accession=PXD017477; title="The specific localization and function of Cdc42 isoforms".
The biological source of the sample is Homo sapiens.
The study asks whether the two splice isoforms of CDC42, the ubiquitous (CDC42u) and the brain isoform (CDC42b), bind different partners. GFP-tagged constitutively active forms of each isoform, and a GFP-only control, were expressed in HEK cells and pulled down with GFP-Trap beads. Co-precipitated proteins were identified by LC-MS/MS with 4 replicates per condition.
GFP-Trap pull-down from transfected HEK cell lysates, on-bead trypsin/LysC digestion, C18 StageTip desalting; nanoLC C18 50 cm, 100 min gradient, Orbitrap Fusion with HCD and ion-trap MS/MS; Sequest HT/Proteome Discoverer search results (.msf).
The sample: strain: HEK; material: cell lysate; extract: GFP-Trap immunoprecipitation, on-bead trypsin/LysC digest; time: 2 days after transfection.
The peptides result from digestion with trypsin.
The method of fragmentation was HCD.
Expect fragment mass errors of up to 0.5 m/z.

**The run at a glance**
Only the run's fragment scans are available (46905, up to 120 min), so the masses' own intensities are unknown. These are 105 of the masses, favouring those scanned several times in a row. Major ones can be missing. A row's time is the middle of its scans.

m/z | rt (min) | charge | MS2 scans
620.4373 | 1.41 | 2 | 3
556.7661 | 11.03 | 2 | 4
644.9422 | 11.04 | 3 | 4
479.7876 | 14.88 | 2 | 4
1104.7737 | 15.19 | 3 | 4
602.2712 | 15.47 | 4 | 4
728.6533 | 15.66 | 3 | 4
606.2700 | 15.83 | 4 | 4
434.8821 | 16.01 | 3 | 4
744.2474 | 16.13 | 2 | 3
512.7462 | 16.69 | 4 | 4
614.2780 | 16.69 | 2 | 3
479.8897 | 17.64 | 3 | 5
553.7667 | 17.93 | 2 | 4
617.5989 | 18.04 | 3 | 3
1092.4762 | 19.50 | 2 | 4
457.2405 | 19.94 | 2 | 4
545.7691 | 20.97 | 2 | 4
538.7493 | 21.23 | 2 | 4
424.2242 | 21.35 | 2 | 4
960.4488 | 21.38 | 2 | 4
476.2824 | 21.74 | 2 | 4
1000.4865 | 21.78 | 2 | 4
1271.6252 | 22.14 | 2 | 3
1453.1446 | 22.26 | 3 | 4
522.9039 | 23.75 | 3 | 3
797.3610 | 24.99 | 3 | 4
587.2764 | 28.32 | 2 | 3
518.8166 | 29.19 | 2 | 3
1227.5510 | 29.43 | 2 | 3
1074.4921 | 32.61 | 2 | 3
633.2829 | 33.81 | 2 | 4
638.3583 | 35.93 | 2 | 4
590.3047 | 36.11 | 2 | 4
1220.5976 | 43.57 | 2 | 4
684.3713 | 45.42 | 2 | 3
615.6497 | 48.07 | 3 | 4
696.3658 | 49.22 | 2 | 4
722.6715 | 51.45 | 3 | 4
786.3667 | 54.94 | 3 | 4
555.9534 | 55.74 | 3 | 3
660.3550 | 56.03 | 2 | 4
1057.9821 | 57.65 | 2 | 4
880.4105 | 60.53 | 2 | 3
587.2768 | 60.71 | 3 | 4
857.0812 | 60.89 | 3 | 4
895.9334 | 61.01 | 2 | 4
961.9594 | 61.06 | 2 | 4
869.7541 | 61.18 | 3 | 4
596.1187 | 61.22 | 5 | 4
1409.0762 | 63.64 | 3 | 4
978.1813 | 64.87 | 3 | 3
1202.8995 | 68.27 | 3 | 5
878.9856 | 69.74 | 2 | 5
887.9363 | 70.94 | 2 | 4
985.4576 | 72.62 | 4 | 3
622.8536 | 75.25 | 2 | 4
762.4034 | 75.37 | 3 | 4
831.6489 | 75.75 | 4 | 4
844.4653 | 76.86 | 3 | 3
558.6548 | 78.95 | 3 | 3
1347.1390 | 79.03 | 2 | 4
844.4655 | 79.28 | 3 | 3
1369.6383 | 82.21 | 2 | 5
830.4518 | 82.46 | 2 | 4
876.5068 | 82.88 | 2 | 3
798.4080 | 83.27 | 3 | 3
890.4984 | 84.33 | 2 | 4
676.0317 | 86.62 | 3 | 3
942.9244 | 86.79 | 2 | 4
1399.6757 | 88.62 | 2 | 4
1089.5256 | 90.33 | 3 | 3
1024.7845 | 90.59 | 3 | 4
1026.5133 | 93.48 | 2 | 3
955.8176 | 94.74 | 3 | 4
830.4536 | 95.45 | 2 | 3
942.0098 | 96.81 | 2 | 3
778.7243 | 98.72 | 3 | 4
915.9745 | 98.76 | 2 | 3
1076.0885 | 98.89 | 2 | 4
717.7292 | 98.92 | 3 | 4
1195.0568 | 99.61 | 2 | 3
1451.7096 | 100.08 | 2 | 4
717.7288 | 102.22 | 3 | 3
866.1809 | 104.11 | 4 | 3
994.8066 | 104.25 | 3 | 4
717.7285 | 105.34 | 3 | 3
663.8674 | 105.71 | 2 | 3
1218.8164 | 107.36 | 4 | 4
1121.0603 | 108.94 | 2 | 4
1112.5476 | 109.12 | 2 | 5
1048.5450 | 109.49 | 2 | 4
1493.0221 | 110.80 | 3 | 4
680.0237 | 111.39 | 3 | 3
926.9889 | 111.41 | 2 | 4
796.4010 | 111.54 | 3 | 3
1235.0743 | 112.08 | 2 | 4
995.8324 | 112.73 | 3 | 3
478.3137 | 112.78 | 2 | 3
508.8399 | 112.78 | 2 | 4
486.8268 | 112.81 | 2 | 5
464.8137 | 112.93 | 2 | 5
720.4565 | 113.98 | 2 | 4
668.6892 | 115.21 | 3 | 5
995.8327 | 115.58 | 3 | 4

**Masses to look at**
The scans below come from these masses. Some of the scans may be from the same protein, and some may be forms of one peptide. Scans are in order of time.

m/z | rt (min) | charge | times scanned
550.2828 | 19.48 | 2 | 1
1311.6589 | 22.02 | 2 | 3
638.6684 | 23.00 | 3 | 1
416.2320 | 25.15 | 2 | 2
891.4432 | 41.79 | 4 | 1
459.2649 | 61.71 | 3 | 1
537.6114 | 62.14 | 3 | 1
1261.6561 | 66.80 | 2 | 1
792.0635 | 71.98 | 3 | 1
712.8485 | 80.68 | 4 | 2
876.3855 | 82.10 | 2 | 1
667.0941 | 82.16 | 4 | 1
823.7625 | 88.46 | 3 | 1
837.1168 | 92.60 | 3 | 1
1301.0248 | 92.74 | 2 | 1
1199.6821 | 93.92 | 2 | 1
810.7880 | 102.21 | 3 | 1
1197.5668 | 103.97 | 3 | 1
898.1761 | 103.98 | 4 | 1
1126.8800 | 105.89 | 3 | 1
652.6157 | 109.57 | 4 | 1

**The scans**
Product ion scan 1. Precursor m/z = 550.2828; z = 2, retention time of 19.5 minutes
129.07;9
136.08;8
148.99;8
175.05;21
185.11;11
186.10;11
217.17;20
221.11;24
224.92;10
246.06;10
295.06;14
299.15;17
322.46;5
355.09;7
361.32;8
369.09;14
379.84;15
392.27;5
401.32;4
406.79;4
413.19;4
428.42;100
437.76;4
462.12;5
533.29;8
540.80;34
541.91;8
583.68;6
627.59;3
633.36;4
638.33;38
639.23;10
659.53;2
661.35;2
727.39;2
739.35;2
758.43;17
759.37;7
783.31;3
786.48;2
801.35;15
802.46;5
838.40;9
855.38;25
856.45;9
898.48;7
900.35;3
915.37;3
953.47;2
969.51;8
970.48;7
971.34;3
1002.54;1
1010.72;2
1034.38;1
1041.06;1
Top candidate: not identified

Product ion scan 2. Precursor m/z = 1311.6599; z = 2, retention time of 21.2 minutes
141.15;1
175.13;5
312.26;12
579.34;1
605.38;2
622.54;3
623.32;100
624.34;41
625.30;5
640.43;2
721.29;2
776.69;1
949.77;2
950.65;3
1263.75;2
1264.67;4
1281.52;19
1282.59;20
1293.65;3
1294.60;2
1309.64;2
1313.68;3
Top candidate: no peptide assigned

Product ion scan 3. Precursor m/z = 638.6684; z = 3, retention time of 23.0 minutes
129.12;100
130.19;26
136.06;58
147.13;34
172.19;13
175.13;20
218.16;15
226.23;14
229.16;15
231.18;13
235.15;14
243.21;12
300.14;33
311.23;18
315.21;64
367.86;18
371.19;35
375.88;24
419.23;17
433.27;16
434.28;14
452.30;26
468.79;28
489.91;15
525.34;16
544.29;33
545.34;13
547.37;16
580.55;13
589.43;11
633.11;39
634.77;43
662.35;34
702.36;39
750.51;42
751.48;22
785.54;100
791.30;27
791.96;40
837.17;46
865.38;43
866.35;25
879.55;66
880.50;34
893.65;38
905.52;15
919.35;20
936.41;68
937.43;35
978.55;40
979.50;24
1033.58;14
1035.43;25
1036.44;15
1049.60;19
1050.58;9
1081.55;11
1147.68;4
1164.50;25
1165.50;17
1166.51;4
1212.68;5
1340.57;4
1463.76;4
Top candidate: KLENCNYAVELGKHPAK
Confidence in the match: high
Runners-up: -
Marked peaks: y1 +K = 147.13; y2 +A = 218.16; y3 +P = 315.21; y4 +H = 452.30; y7 +LGK = 750.51; y7^2 = 375.88; y8 +E = 879.55; y9 +V = 978.55; y9^2 = 489.91; y10 +A = 1049.60; y10^2 = 525.34; y11 +Y = 1212.68; y15^2 = 837.17; y16^2 +L = 893.65; b3 +KLE = 371.19; b4^2 +N = 243.21; b6 +CN = 702.36; b7 +Y = 865.38; b7^2 = 433.27; b8 +A = 936.41; b8^2 = 468.79; b9 +V = 1035.43; b10 +E = 1164.50; y1-H2O = 129.12; b10-NH3 = 1147.68; Y immonium = 136.06; y7 iso1 = 751.48; b7 iso1 = 866.35; y8 iso1 = 880.50; b8 iso1 = 937.43; y9 iso1 = 979.50; b9 iso1 = 1036.44; y10 iso1 = 1050.58; b10 iso1 = 1165.50

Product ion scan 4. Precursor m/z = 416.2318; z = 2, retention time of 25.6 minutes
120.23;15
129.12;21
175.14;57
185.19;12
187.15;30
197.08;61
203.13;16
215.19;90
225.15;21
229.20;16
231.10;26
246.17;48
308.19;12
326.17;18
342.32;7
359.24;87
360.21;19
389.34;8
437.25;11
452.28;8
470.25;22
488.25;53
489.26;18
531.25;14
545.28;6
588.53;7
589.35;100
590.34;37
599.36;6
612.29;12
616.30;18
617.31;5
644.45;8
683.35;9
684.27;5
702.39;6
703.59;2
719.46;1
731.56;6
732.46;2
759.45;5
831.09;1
Top candidate: ELTELAR
Confidence in the match: high
Runners-up: -
Marked peaks: y1 +R = 175.14; y2 +A = 246.17; y3 +L = 359.24; y4 +E = 488.25; y5 +T = 589.35; y6 +L = 702.39; y2-NH3 = 229.20; y3-NH3 = 342.32; y4-H2O = 470.25; b2-H2O = 225.15; b3-H2O = 326.17; a2 = 215.19; y3 iso1 = 360.21; y4 iso1 = 489.26; y5 iso1 = 590.34; y6 iso1 = 703.59

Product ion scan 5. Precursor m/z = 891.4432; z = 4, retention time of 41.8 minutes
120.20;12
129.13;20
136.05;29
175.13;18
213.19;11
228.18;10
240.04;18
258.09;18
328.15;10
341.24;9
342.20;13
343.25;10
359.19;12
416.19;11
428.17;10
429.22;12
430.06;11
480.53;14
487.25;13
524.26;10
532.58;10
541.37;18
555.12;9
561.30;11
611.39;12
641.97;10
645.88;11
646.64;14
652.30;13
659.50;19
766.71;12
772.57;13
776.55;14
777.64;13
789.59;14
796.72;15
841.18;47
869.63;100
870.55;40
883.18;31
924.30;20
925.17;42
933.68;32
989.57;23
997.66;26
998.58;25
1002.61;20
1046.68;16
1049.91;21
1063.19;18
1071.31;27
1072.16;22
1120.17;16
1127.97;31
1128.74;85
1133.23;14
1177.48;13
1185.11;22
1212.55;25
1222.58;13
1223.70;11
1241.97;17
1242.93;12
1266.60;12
Top candidate: QETSLSGSQYNINFQQGPSISLHSGLHHRPDK
Confidence in the match: very high
Runners-up: -
Marked peaks: y5 = 652.30; y6 +H = 789.59; y8^2 +GL = 480.53; y9 +S = 1046.68; y15^2 = 841.18; y16^2 +G = 869.63; y17^2 +Q = 933.68; y18^2 +Q = 997.66; y19^2 +F = 1071.31; y20^2 +N = 1127.97; y21^2 +I = 1185.11; y22^2 +N = 1241.97; b2 +QE = 258.09; y1-H2O = 129.13; b2-H2O = 240.04; b4-H2O = 428.17; b4-NH3 = 429.22; b11-H2O = 1177.48; b3-H2O or y3-H2O = 341.24; y3-NH3 or b3-NH3 = 342.20; y3 or b3 = 359.19; b5-H2O or b10^2 = 541.37; F immonium = 120.20; Y immonium = 136.05

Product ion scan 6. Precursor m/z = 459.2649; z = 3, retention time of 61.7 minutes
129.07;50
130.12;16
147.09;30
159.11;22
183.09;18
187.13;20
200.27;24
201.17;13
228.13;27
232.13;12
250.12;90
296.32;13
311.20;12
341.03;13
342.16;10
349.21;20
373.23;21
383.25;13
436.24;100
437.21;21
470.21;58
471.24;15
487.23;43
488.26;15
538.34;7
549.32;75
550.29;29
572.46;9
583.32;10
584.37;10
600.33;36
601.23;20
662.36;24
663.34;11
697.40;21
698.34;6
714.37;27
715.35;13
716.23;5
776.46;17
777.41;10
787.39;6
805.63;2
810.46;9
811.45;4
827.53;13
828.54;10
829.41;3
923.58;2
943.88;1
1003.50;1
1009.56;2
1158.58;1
Top candidate: KMININILSVCK
Confidence in the match: high
Runners-up: -
Marked peaks: y1 +K = 147.09; y2 +C = 250.12; y3 +V = 349.21; y4 +S = 436.24; y5 +L = 549.32; y6 +I = 662.36; y7 +N = 776.46; y9 +NI = 1003.50; b3 +KMI = 373.23; b3^2 = 187.13; b4 +N = 487.23; b5 +I = 600.33; b6 +N = 714.37; b7 +I = 827.53; y1-H2O = 129.07; b4-NH3 = 470.21; b5-NH3 = 583.32; b6-NH3 = 697.40; b7-NH3 = 810.46; b8-NH3 = 923.58; b9-H2O = 1009.56; a2 or y2-H2O = 232.13; y4 iso1 = 437.21; b4-NH3 iso1 = 471.24; b4 iso1 = 488.26; y5 iso1 = 550.29; y6 iso1 = 663.34; b6-NH3 iso1 = 698.34; b6 iso1 = 715.35; y7 iso1 = 777.41; b7-NH3 iso1 = 811.45

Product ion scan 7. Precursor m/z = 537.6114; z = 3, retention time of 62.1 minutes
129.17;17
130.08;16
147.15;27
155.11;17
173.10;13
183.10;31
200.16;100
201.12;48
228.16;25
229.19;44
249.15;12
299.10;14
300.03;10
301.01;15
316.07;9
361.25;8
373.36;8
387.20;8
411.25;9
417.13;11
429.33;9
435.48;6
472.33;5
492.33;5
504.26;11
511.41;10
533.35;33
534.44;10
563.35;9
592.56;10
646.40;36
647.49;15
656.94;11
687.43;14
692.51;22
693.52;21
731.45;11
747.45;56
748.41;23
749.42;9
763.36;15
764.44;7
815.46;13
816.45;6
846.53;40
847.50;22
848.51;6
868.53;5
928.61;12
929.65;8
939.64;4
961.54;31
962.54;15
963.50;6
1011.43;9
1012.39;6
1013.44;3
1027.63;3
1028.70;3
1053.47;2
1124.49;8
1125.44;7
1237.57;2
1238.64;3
Top candidate: NLAEDEAHACAILIK
Confidence in the match: high
Runners-up: -
Marked peaks: y1 +K = 147.15; y3 +LI = 373.36; y7 = 731.45; y8 +H = 868.53; y9 +A = 939.64; y11^2 +DE = 592.56; y12^2 +E = 656.94; y13^2 +A = 692.51; b2 +NL = 228.16; b3 +A = 299.10; b11^2 = 563.35; b12 +I = 1238.64; y1-H2O = 129.17; b4-NH3 = 411.25; a2 = 200.16

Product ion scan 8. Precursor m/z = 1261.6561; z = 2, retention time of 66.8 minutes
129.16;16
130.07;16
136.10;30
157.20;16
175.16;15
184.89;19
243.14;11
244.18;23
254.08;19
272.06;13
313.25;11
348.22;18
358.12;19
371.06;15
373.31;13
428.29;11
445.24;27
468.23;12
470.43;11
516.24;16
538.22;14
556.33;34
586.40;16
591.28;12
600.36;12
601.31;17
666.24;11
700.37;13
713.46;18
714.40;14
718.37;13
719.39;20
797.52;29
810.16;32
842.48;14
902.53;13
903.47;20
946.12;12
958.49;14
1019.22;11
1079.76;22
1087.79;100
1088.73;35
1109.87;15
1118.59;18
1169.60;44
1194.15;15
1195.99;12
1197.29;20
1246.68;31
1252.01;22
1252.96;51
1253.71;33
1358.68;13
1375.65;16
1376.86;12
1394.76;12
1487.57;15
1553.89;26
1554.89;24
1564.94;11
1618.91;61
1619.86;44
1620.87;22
Top candidate: ALYPSSVGQPFQGAYLEINKNPK selected as M+1
Confidence in the match: low
Runners-up: ALYPSSVGQPFQ(+0.98)GAYLEINKNPK (low)
Marked peaks (best match): y2 +PK = 244.18; y3 +N = 358.12; y5 +NK = 600.36; y6 +I = 713.46; y7 +E = 842.48; y9 +YL = 1118.59; y11 +GA = 1246.68; y14 +PFQ = 1618.91; y14^2 = 810.16; y16^2 +GQ = 902.53; y20^2 = 1087.79; b3 +ALY = 348.22; b4 +P = 445.24; b7 +SSV = 718.37; b9 +GQ = 903.47; y1-H2O = 129.16; y4-H2O = 468.23; b6-H2O = 601.31; b7-H2O = 700.37; a2 = 157.20; a6 = 591.28; precursor-H2O^2 = 1252.01; precursor-NH3^2 = 1252.96; Y immonium = 136.10; y14 iso1 = 1619.86

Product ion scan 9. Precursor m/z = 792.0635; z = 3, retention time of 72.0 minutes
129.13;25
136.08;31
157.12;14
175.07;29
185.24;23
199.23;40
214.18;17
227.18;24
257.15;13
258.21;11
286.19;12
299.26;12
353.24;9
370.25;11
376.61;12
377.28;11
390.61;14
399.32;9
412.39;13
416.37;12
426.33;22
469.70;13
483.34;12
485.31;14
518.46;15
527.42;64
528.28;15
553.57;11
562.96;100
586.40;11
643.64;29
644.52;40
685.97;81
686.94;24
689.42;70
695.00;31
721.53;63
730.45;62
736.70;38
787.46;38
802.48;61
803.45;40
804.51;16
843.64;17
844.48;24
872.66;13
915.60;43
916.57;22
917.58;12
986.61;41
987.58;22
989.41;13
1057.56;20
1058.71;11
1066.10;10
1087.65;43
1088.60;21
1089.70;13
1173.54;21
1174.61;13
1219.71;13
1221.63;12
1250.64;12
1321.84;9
Top candidate: NREQDHASDAYTALLSSVLQR
Confidence in the match: very high
Runners-up: -
Marked peaks: y1 +R = 175.07; y3 +LQ = 416.37; y6 +SSV = 689.42; y7 +L = 802.48; y8 +L = 915.60; y9 +A = 986.61; y10 +T = 1087.65; y11 +Y = 1250.64; y12 +A = 1321.84; b6^2 = 390.61; b7^2 +A = 426.33; b8^2 +S = 469.70; b9^2 +D = 527.42; b11^2 +AY = 644.52; b12^2 +T = 695.00; b13^2 +A = 730.45; b15^2 +LL = 843.64; y1-H2O = 157.12; y2-NH3 = 286.19; b12-H2O^2 = 685.97; b13-H2O^2 = 721.53; b10^2 or b15^3 = 562.96; Y immonium = 136.08; y7 iso1 = 803.45; y8 iso1 = 916.57; y9 iso1 = 987.58; y10 iso1 = 1088.60

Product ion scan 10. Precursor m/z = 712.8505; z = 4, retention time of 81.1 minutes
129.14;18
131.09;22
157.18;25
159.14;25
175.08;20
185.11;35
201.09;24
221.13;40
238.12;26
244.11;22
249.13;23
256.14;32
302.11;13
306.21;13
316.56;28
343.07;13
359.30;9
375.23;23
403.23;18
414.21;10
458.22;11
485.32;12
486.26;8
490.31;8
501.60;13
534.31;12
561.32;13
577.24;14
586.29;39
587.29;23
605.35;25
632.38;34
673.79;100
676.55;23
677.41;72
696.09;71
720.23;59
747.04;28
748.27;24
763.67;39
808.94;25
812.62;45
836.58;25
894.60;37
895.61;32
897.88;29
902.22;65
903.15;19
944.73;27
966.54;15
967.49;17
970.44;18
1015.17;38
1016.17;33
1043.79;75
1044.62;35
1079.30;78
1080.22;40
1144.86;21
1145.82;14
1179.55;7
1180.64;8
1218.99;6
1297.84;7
Top candidate: ASPSAFMAGPEGEDLGRDLLSDLRSEK
Confidence in the match: very high
Runners-up: -
Marked peaks: y5 = 632.38; y13^3 = 501.60; y14^2 +D = 808.94; y16^2 +GE = 902.22; y17^2 +E = 966.54; y18^2 +P = 1015.17; y18^3 = 677.41; y19^2 +G = 1043.79; y19^3 = 696.09; y20^2 +A = 1079.30; y21^2 +M = 1144.86; y21^3 = 763.67; y22^3 +F = 812.62; b2 +AS = 159.14; b3 +P = 256.14; b4 +S = 343.07; b5 +A = 414.21; b6 +F = 561.32; y1-H2O = 129.14; b3-H2O = 238.12; a2 = 131.09

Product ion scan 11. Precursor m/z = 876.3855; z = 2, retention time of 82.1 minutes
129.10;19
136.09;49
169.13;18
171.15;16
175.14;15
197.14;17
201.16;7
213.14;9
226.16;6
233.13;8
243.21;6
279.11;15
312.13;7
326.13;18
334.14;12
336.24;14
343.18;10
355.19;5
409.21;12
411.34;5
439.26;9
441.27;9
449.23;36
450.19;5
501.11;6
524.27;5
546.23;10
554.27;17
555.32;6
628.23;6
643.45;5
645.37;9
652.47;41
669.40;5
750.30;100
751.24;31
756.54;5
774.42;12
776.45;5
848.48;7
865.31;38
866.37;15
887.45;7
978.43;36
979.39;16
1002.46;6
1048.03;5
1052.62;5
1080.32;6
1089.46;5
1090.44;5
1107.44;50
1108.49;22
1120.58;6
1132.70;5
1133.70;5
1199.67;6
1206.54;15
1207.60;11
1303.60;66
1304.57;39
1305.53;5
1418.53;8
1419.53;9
Top candidate: LGYDPVELDPEDMCR
Confidence in the match: high
Runners-up: -
Marked peaks: y1 +R = 175.14; y3 +MC = 409.21; y4 +D = 524.27; y6 +PE = 750.30; y7 +D = 865.31; y8 +L = 978.43; y9 +E = 1107.44; y9^2 = 554.27; y10 +V = 1206.54; y11 +P = 1303.60; y11^2 = 652.47; y12 +D = 1418.53; b2 +LG = 171.15; b3 +Y = 334.14; b4 +D = 449.23; b5 +P = 546.23; b6 +V = 645.37; b7 +E = 774.42; b8 +L = 887.45; b9 +D = 1002.46; y9-H2O = 1089.46; y9-NH3 = 1090.44; y11-H2O^2 = 643.45; Y immonium = 136.09; b4 iso1 = 450.19; y6 iso1 = 751.24; y7 iso1 = 866.37; y8 iso1 = 979.39; y9 iso1 = 1108.49; y10 iso1 = 1207.60; y11 iso1 = 1304.57; y12 iso1 = 1419.53

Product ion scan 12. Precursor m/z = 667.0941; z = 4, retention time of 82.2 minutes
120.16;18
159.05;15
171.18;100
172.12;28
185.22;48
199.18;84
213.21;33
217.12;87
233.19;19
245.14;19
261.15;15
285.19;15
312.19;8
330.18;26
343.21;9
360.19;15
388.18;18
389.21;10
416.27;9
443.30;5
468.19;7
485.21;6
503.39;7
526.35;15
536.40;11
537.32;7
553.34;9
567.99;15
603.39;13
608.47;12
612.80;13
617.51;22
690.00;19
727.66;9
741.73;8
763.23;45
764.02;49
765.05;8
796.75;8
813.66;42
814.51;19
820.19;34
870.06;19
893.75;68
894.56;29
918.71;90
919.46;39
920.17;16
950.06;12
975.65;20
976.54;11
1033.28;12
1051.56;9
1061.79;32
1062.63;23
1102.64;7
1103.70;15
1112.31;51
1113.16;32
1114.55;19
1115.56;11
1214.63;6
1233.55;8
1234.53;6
Top candidate: VVMITGDNPLTACHVAQELHFIEK
Confidence in the match: high
Runners-up: -
Marked peaks: y4 = 536.40; y9 = 1114.55; y12^2 +CHV = 727.66; y12^3 = 485.21; y13^2 +A = 763.23; y14^2 +T = 813.66; y15^2 +L = 870.06; y16^2 +P = 918.71; y16^3 = 612.80; y17^2 +N = 975.65; y18^2 +D = 1033.28; y19^2 +G = 1061.79; y20^2 +T = 1112.31; b2 +VV = 199.18; b3 +M = 330.18; b4 +I = 443.30; b3-H2O = 312.19; b5-H2O = 526.35; a2 = 171.18; F immonium = 120.16; y9 iso1 = 1115.56

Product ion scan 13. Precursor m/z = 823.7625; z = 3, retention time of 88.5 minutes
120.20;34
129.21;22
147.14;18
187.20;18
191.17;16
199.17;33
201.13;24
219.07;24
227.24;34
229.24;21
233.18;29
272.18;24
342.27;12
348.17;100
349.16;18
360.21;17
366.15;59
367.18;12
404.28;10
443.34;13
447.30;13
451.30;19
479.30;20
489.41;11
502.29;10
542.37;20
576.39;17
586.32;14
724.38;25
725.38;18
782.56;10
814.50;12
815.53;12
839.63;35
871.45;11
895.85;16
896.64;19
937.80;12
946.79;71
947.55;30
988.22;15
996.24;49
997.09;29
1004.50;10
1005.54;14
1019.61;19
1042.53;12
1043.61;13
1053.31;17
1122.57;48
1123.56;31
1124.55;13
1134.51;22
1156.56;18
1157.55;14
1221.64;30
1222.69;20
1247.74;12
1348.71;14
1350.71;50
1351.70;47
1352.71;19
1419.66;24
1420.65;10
Top candidate: MSFLVTLNNVEVCSENISTLKK
Confidence in the match: high
Runners-up: -
Marked peaks: y1 +K = 147.14; y4 +TLK = 489.41; y5 +S = 576.39; y9 = 1019.61; y10 +C = 1122.57; y11 +V = 1221.64; y12 +E = 1350.71; y14^2 +NV = 782.56; y15^2 +N = 839.63; y16^2 +L = 895.85; y17^2 +T = 946.79; y18^2 +V = 996.24; b2 +MS = 219.07; b3 +F = 366.15; b4 +L = 479.30; y19-H2O^2 = 1043.61; b2-H2O = 201.13; b3-H2O = 348.17; a2 = 191.17; F immonium = 120.20; b3 iso1 = 367.18; y10 iso1 = 1123.56; y11 iso1 = 1222.69; y12 iso1 = 1351.70

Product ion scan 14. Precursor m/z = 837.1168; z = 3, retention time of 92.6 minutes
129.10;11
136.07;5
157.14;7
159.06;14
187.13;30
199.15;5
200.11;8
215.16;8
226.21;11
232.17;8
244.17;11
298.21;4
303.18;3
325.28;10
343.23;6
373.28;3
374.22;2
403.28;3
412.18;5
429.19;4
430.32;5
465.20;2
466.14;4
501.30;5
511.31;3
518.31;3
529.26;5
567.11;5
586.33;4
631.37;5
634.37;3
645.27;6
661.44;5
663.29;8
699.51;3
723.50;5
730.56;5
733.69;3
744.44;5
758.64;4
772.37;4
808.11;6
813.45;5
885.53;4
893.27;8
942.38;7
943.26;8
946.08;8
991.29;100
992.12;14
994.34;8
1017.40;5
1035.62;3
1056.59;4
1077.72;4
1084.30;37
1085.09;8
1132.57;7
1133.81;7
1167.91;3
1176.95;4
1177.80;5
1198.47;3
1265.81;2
Top candidate: GVSVWPVGLVGGLRFEGPQVQDGR
Confidence in the match: very high
Runners-up: -
Marked peaks: y2 +GR = 232.17; y10 = 1132.57; y14^2 = 758.64; y15^2 +V = 808.11; y17^2 +GL = 893.27; y19^2 +PV = 991.29; y20^2 +W = 1084.30; b3 +GVS = 244.17; b4 +V = 343.23; b5 +W = 529.26; y2-NH3 = 215.16; b3-H2O = 226.21; b4-H2O = 325.28; b5-H2O = 511.31; a2 = 129.10; a5 = 501.30; W immonium = 159.06

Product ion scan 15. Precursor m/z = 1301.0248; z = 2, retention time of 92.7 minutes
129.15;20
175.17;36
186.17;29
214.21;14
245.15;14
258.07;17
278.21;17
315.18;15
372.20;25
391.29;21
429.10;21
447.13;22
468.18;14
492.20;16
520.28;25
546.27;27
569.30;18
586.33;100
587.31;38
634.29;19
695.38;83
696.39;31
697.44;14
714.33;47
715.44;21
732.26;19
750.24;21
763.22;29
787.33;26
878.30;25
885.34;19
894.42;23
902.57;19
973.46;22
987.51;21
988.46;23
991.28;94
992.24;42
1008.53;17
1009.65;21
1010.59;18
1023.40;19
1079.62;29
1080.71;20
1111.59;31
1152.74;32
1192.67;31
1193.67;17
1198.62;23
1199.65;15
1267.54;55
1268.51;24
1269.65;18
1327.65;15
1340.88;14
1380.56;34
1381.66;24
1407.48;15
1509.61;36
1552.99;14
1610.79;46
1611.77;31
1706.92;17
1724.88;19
Top candidate: SSSDDEEQLTELDEEMENEICR
Confidence in the match: high
Runners-up: -
Marked peaks: y1 +R = 175.17; y2 +C = 278.21; y3 +I = 391.29; y4 +E = 520.28; y5 +N = 634.29; y6 +E = 763.22; y7 +M = 894.42; y8 +E = 1023.40; y10 +DE = 1267.54; y11 +L = 1380.56; y12 +E = 1509.61; y13 +T = 1610.79; b5 = 492.20; b7 +EE = 750.24; b8 +Q = 878.30; b7-H2O = 732.26; b9-H2O = 973.46; b9 or y16^2 = 991.28; y10 iso1 = 1268.51; y11 iso1 = 1381.66; y13 iso1 = 1611.77

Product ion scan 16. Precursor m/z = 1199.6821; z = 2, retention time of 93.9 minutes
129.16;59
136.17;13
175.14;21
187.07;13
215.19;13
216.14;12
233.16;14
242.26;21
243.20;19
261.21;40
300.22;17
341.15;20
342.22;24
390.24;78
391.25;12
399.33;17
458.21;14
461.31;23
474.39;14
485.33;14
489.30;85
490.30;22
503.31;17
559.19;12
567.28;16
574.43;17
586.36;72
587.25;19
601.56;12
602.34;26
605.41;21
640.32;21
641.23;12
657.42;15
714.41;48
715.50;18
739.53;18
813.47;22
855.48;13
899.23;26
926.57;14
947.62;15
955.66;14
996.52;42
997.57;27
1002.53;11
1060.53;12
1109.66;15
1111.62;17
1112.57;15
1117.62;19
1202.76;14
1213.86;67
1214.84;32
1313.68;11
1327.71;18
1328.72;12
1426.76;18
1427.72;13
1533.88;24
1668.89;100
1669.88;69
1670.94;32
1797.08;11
Top candidate: FLEVIKPFCVILPEIQKPER
Confidence in the match: high
Runners-up: -
Marked peaks: y1 +R = 175.14; y5 = 657.42; y8 +PEI = 996.52; y9 +L = 1109.66; y14 = 1668.89; y15 +K = 1797.08; y15^2 = 899.23; y16^2 +I = 955.66; b2 +FL = 261.21; b3 +E = 390.24; b4 +V = 489.30; b5 +I = 602.34; y5-NH3 = 640.32; b9-NH3 = 1060.53; a2 = 233.16; a4 = 461.31; a5 = 574.43; b3 iso1 = 391.25; b4 iso1 = 490.30; y8 iso1 = 997.57; y14 iso1 = 1669.88

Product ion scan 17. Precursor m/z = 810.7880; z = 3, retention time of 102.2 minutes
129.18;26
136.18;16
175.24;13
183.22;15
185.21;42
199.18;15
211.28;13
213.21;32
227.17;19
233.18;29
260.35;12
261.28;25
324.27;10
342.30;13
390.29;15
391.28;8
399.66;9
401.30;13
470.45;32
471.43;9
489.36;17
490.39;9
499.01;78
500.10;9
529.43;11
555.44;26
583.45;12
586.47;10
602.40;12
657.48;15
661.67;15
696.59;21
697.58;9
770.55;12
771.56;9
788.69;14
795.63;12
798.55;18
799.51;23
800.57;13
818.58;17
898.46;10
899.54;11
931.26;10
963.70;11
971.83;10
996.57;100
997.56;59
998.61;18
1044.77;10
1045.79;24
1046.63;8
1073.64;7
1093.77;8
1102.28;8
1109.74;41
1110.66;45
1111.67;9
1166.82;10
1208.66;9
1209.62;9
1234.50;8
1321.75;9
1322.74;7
Top candidate: FLEVIKPFC[+31.9898]VILPEIQKPER
Confidence in the match: very low
Runners-up: -
Marked peaks: y1 +R = 175.24; y3 +PE = 401.30; y4 +K = 529.43; y5 +Q = 657.48; y6 +I = 770.55; y7 +E = 899.54; y8 +P = 996.57; y8^2 = 499.01; y9 +L = 1109.74; y16^2 = 971.83; b2 +FL = 261.28; b3 +E = 390.29; b4 +V = 489.36; b5 +I = 602.40; b10 = 1208.66; a2 = 233.18; b9^2 or y9^2 = 555.44; y11^2 or b11^2 = 661.67; b11 or y11 = 1321.75; y8 iso1 = 997.56

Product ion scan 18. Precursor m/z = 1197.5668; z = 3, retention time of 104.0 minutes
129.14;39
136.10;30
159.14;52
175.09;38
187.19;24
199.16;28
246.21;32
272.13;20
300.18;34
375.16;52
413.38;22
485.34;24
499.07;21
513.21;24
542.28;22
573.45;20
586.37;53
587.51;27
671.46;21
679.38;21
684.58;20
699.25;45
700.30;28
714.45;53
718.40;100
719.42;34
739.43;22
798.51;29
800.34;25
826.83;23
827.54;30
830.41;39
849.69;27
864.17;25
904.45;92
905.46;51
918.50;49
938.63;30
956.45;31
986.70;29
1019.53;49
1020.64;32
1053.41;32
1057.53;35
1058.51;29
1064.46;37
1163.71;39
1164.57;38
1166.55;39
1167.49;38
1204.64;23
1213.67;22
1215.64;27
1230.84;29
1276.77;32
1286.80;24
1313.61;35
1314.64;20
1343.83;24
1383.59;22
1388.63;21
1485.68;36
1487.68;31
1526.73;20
Top candidate: WFEHVQETKPTIMVTYN(+0.98)GDFFDWPFVEAR
Confidence in the match: low
Runners-up: WFEHVQETKPTIMVTYNGDFFDWPFVEAR selected as M+1 (very low)
Marked peaks (best match): y1 +R = 175.09; y2 +A = 246.21; y3 +E = 375.16; y6 +PFV = 718.40; y7 +W = 904.45; y8 +D = 1019.53; y9 +F = 1166.55; y10 +F = 1313.61; y12 +GD = 1485.68; b5 = 699.25; b7 +QE = 956.45; b8 +T = 1057.53; b11 +KPT = 1383.59; b14^2 +IMV = 864.17; b17^2 +TYN(+0.98) = 1053.41; b21^2 = 1286.80; Y immonium = 136.10; W immonium = 159.14; y6 iso1 = 719.42; y7 iso1 = 905.46; y8 iso1 = 1020.64; b8 iso1 = 1058.51; y10 iso1 = 1314.64

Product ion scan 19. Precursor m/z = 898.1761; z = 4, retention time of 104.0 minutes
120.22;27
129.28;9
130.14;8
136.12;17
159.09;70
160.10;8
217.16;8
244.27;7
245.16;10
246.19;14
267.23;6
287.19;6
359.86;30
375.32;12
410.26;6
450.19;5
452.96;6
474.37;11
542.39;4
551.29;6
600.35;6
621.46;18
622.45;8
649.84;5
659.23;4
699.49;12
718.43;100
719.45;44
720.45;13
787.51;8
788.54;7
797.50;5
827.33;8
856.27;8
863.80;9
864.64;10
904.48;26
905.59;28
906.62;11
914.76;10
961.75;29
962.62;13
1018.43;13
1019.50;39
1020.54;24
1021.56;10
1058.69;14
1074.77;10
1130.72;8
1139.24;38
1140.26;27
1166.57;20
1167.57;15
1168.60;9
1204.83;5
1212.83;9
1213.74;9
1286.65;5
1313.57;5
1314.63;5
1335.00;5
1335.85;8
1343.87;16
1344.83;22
Top candidate: WFEHVQETKPTIMVTYNGDFFDWPFVEAR
Confidence in the match: very high
Runners-up: -
Marked peaks: y2 +AR = 246.19; y3 +E = 375.32; y4 +V = 474.37; y5 +F = 621.46; y6 +P = 718.43; y6^2 = 359.86; y7 +W = 904.48; y7^2 = 452.96; y8 +D = 1019.50; y9 +F = 1166.57; y10 +F = 1313.57; b4 = 600.35; b5 +V = 699.49; b6 +Q = 827.33; b14^2 = 863.80; b15^2 +T = 914.76; b19^2 = 1139.24; b20^2 +F = 1212.83; b22^2 +FD = 1343.87; b15-H2O^2 = 905.59; F immonium = 120.22; Y immonium = 136.12; W immonium = 159.09; y5 iso1 = 622.45; y6 iso1 = 719.45; y8 iso1 = 1020.54; y10 iso1 = 1314.63

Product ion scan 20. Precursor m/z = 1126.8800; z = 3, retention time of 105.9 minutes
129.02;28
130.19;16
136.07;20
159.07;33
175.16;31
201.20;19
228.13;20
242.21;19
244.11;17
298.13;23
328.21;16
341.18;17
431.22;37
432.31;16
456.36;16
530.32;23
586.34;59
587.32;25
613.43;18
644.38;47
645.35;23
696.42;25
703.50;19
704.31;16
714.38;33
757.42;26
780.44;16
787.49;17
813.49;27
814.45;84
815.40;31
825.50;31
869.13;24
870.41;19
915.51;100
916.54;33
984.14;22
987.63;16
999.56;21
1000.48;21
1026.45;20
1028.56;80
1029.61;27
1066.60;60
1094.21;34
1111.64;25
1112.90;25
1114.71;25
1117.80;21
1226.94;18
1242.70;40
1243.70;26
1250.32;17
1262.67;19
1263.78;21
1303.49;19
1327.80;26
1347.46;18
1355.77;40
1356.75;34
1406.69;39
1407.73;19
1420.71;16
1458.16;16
Top candidate: TAGHFVQEEDYEWGSSSILDVLTGINVQQR
Confidence in the match: very high
Runners-up: -
Marked peaks: y1 +R = 175.16; y3 +QQ = 431.22; y4 +V = 530.32; y5 +N = 644.38; y6 +I = 757.42; y7 +G = 814.45; y8 +T = 915.51; y9 +L = 1028.56; y11 +DV = 1242.70; y12 +L = 1355.77; b6 = 613.43; b8 +QE = 870.41; b9 +E = 999.56; b12 +DYE = 1406.69; b14^2 +WG = 825.50; b15^2 +S = 869.13; Y immonium = 136.07; W immonium = 159.07; y5 iso1 = 645.35; y7 iso1 = 815.40; y8 iso1 = 916.54; y9 iso1 = 1029.61; y11 iso1 = 1243.70; y12 iso1 = 1356.75; b12 iso1 = 1407.73

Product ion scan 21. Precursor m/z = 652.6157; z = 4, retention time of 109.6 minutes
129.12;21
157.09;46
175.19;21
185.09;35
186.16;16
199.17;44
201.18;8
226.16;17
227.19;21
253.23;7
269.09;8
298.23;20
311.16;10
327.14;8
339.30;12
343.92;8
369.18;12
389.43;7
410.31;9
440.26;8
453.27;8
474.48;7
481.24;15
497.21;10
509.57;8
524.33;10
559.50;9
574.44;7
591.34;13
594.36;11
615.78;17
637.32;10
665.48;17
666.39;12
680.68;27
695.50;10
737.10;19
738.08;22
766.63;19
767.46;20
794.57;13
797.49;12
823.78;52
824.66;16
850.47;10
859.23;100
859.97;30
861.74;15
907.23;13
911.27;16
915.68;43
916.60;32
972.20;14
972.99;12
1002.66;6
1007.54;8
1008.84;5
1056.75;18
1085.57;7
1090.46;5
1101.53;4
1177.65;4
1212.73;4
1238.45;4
Top candidate: ALLAAGPALIANGDELVAAVWPYRR
Confidence in the match: very high
Runners-up: -
Marked peaks: y1 +R = 175.19; y4 +PYR = 591.34; y5^2 +W = 389.43; y7^2 +AV = 474.48; y9^2 +VA = 559.50; y12^2 +DEL = 738.08; y13^2 +G = 766.63; y14^2 +N = 823.78; y15^2 +A = 859.23; y16^2 +I = 915.68; y17^2 +L = 972.20; y18^2 +A = 1007.54; b2 +AL = 185.09; b3 +L = 298.23; b4 +A = 369.18; b5 +A = 440.26; b6 +G = 497.21; b7 +P = 594.36; b8 +A = 665.48; y4-NH3 = 574.44; b16-H2O^2 = 737.10; a2 or y1-H2O = 157.09; b14-H2O^2 or y10^2 = 615.78; y11^2 or b15-H2O^2 = 680.68; b20-H2O^2 or y16-NH3^2 = 907.23

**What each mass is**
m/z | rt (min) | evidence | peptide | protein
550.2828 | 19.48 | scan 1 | unassigned | -
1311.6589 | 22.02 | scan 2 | unassigned | -
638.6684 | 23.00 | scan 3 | KLENCNYAVELGKHPAK | PLS3
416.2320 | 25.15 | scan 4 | ELTELAR | -
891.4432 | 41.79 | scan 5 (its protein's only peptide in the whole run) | QETSLSGSQYNINFQQGPSISLHSGLHHRPDK | CCNT2 (rests on one peptide)
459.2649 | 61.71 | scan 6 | KMININILSVCK | HSD17B12
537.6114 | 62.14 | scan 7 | NLAEDEAHACAILIK | LLGL1
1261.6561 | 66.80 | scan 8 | ALYPSSVGQPFQGAYLEINKNPK selected as M+1 (uncertain) | MYO1B
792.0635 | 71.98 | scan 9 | NREQDHASDAYTALLSSVLQR | POLE
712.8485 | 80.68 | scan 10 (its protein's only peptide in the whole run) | ASPSAFMAGPEGEDLGRDLLSDLRSEK | AP5B1 (rests on one peptide)
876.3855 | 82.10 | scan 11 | LGYDPVELDPEDMCR | POLE
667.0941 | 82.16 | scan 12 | VVMITGDNPLTACHVAQELHFIEK | ATP13A1
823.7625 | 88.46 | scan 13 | MSFLVTLNNVEVCSENISTLKK | COG4
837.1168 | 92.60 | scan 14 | GVSVWPVGLVGGLRFEGPQVQDGR | B3GAT3
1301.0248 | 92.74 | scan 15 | SSSDDEEQLTELDEEMENEICR | SAAL1
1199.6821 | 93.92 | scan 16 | FLEVIKPFCVILPEIQKPER | SEC61A1
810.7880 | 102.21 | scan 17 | FLEVIKPFC[+31.9898]VILPEIQKPER (only a guess) | SEC61A1, if the peptide is right
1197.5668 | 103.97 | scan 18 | WFEHVQETKPTIMVTYN(+0.98)GDFFDWPFVEAR (uncertain) | POLE
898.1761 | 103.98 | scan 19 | WFEHVQETKPTIMVTYNGDFFDWPFVEAR | POLE
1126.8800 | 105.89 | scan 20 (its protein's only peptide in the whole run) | TAGHFVQEEDYEWGSSSILDVLTGINVQQR | TOPBP1 (rests on one peptide)
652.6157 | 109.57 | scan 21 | ALLAAGPALIANGDELVAAVWPYRR | ATP13A1

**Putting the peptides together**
- Scans 9, 11, 18 and 19: 3 peptides of DNA polymerase epsilon catalytic subunit A (POLE, Q07864). These scans cover residues 177-197, 347-375 and 432-446 of its 2286 residues.
- Scans 12 and 21: 2 peptides of Endoplasmic reticulum transmembrane helix translocase (ATP13A1, Q9HD20). These scans cover residues 34-58 and 743-766 of its 1204 residues.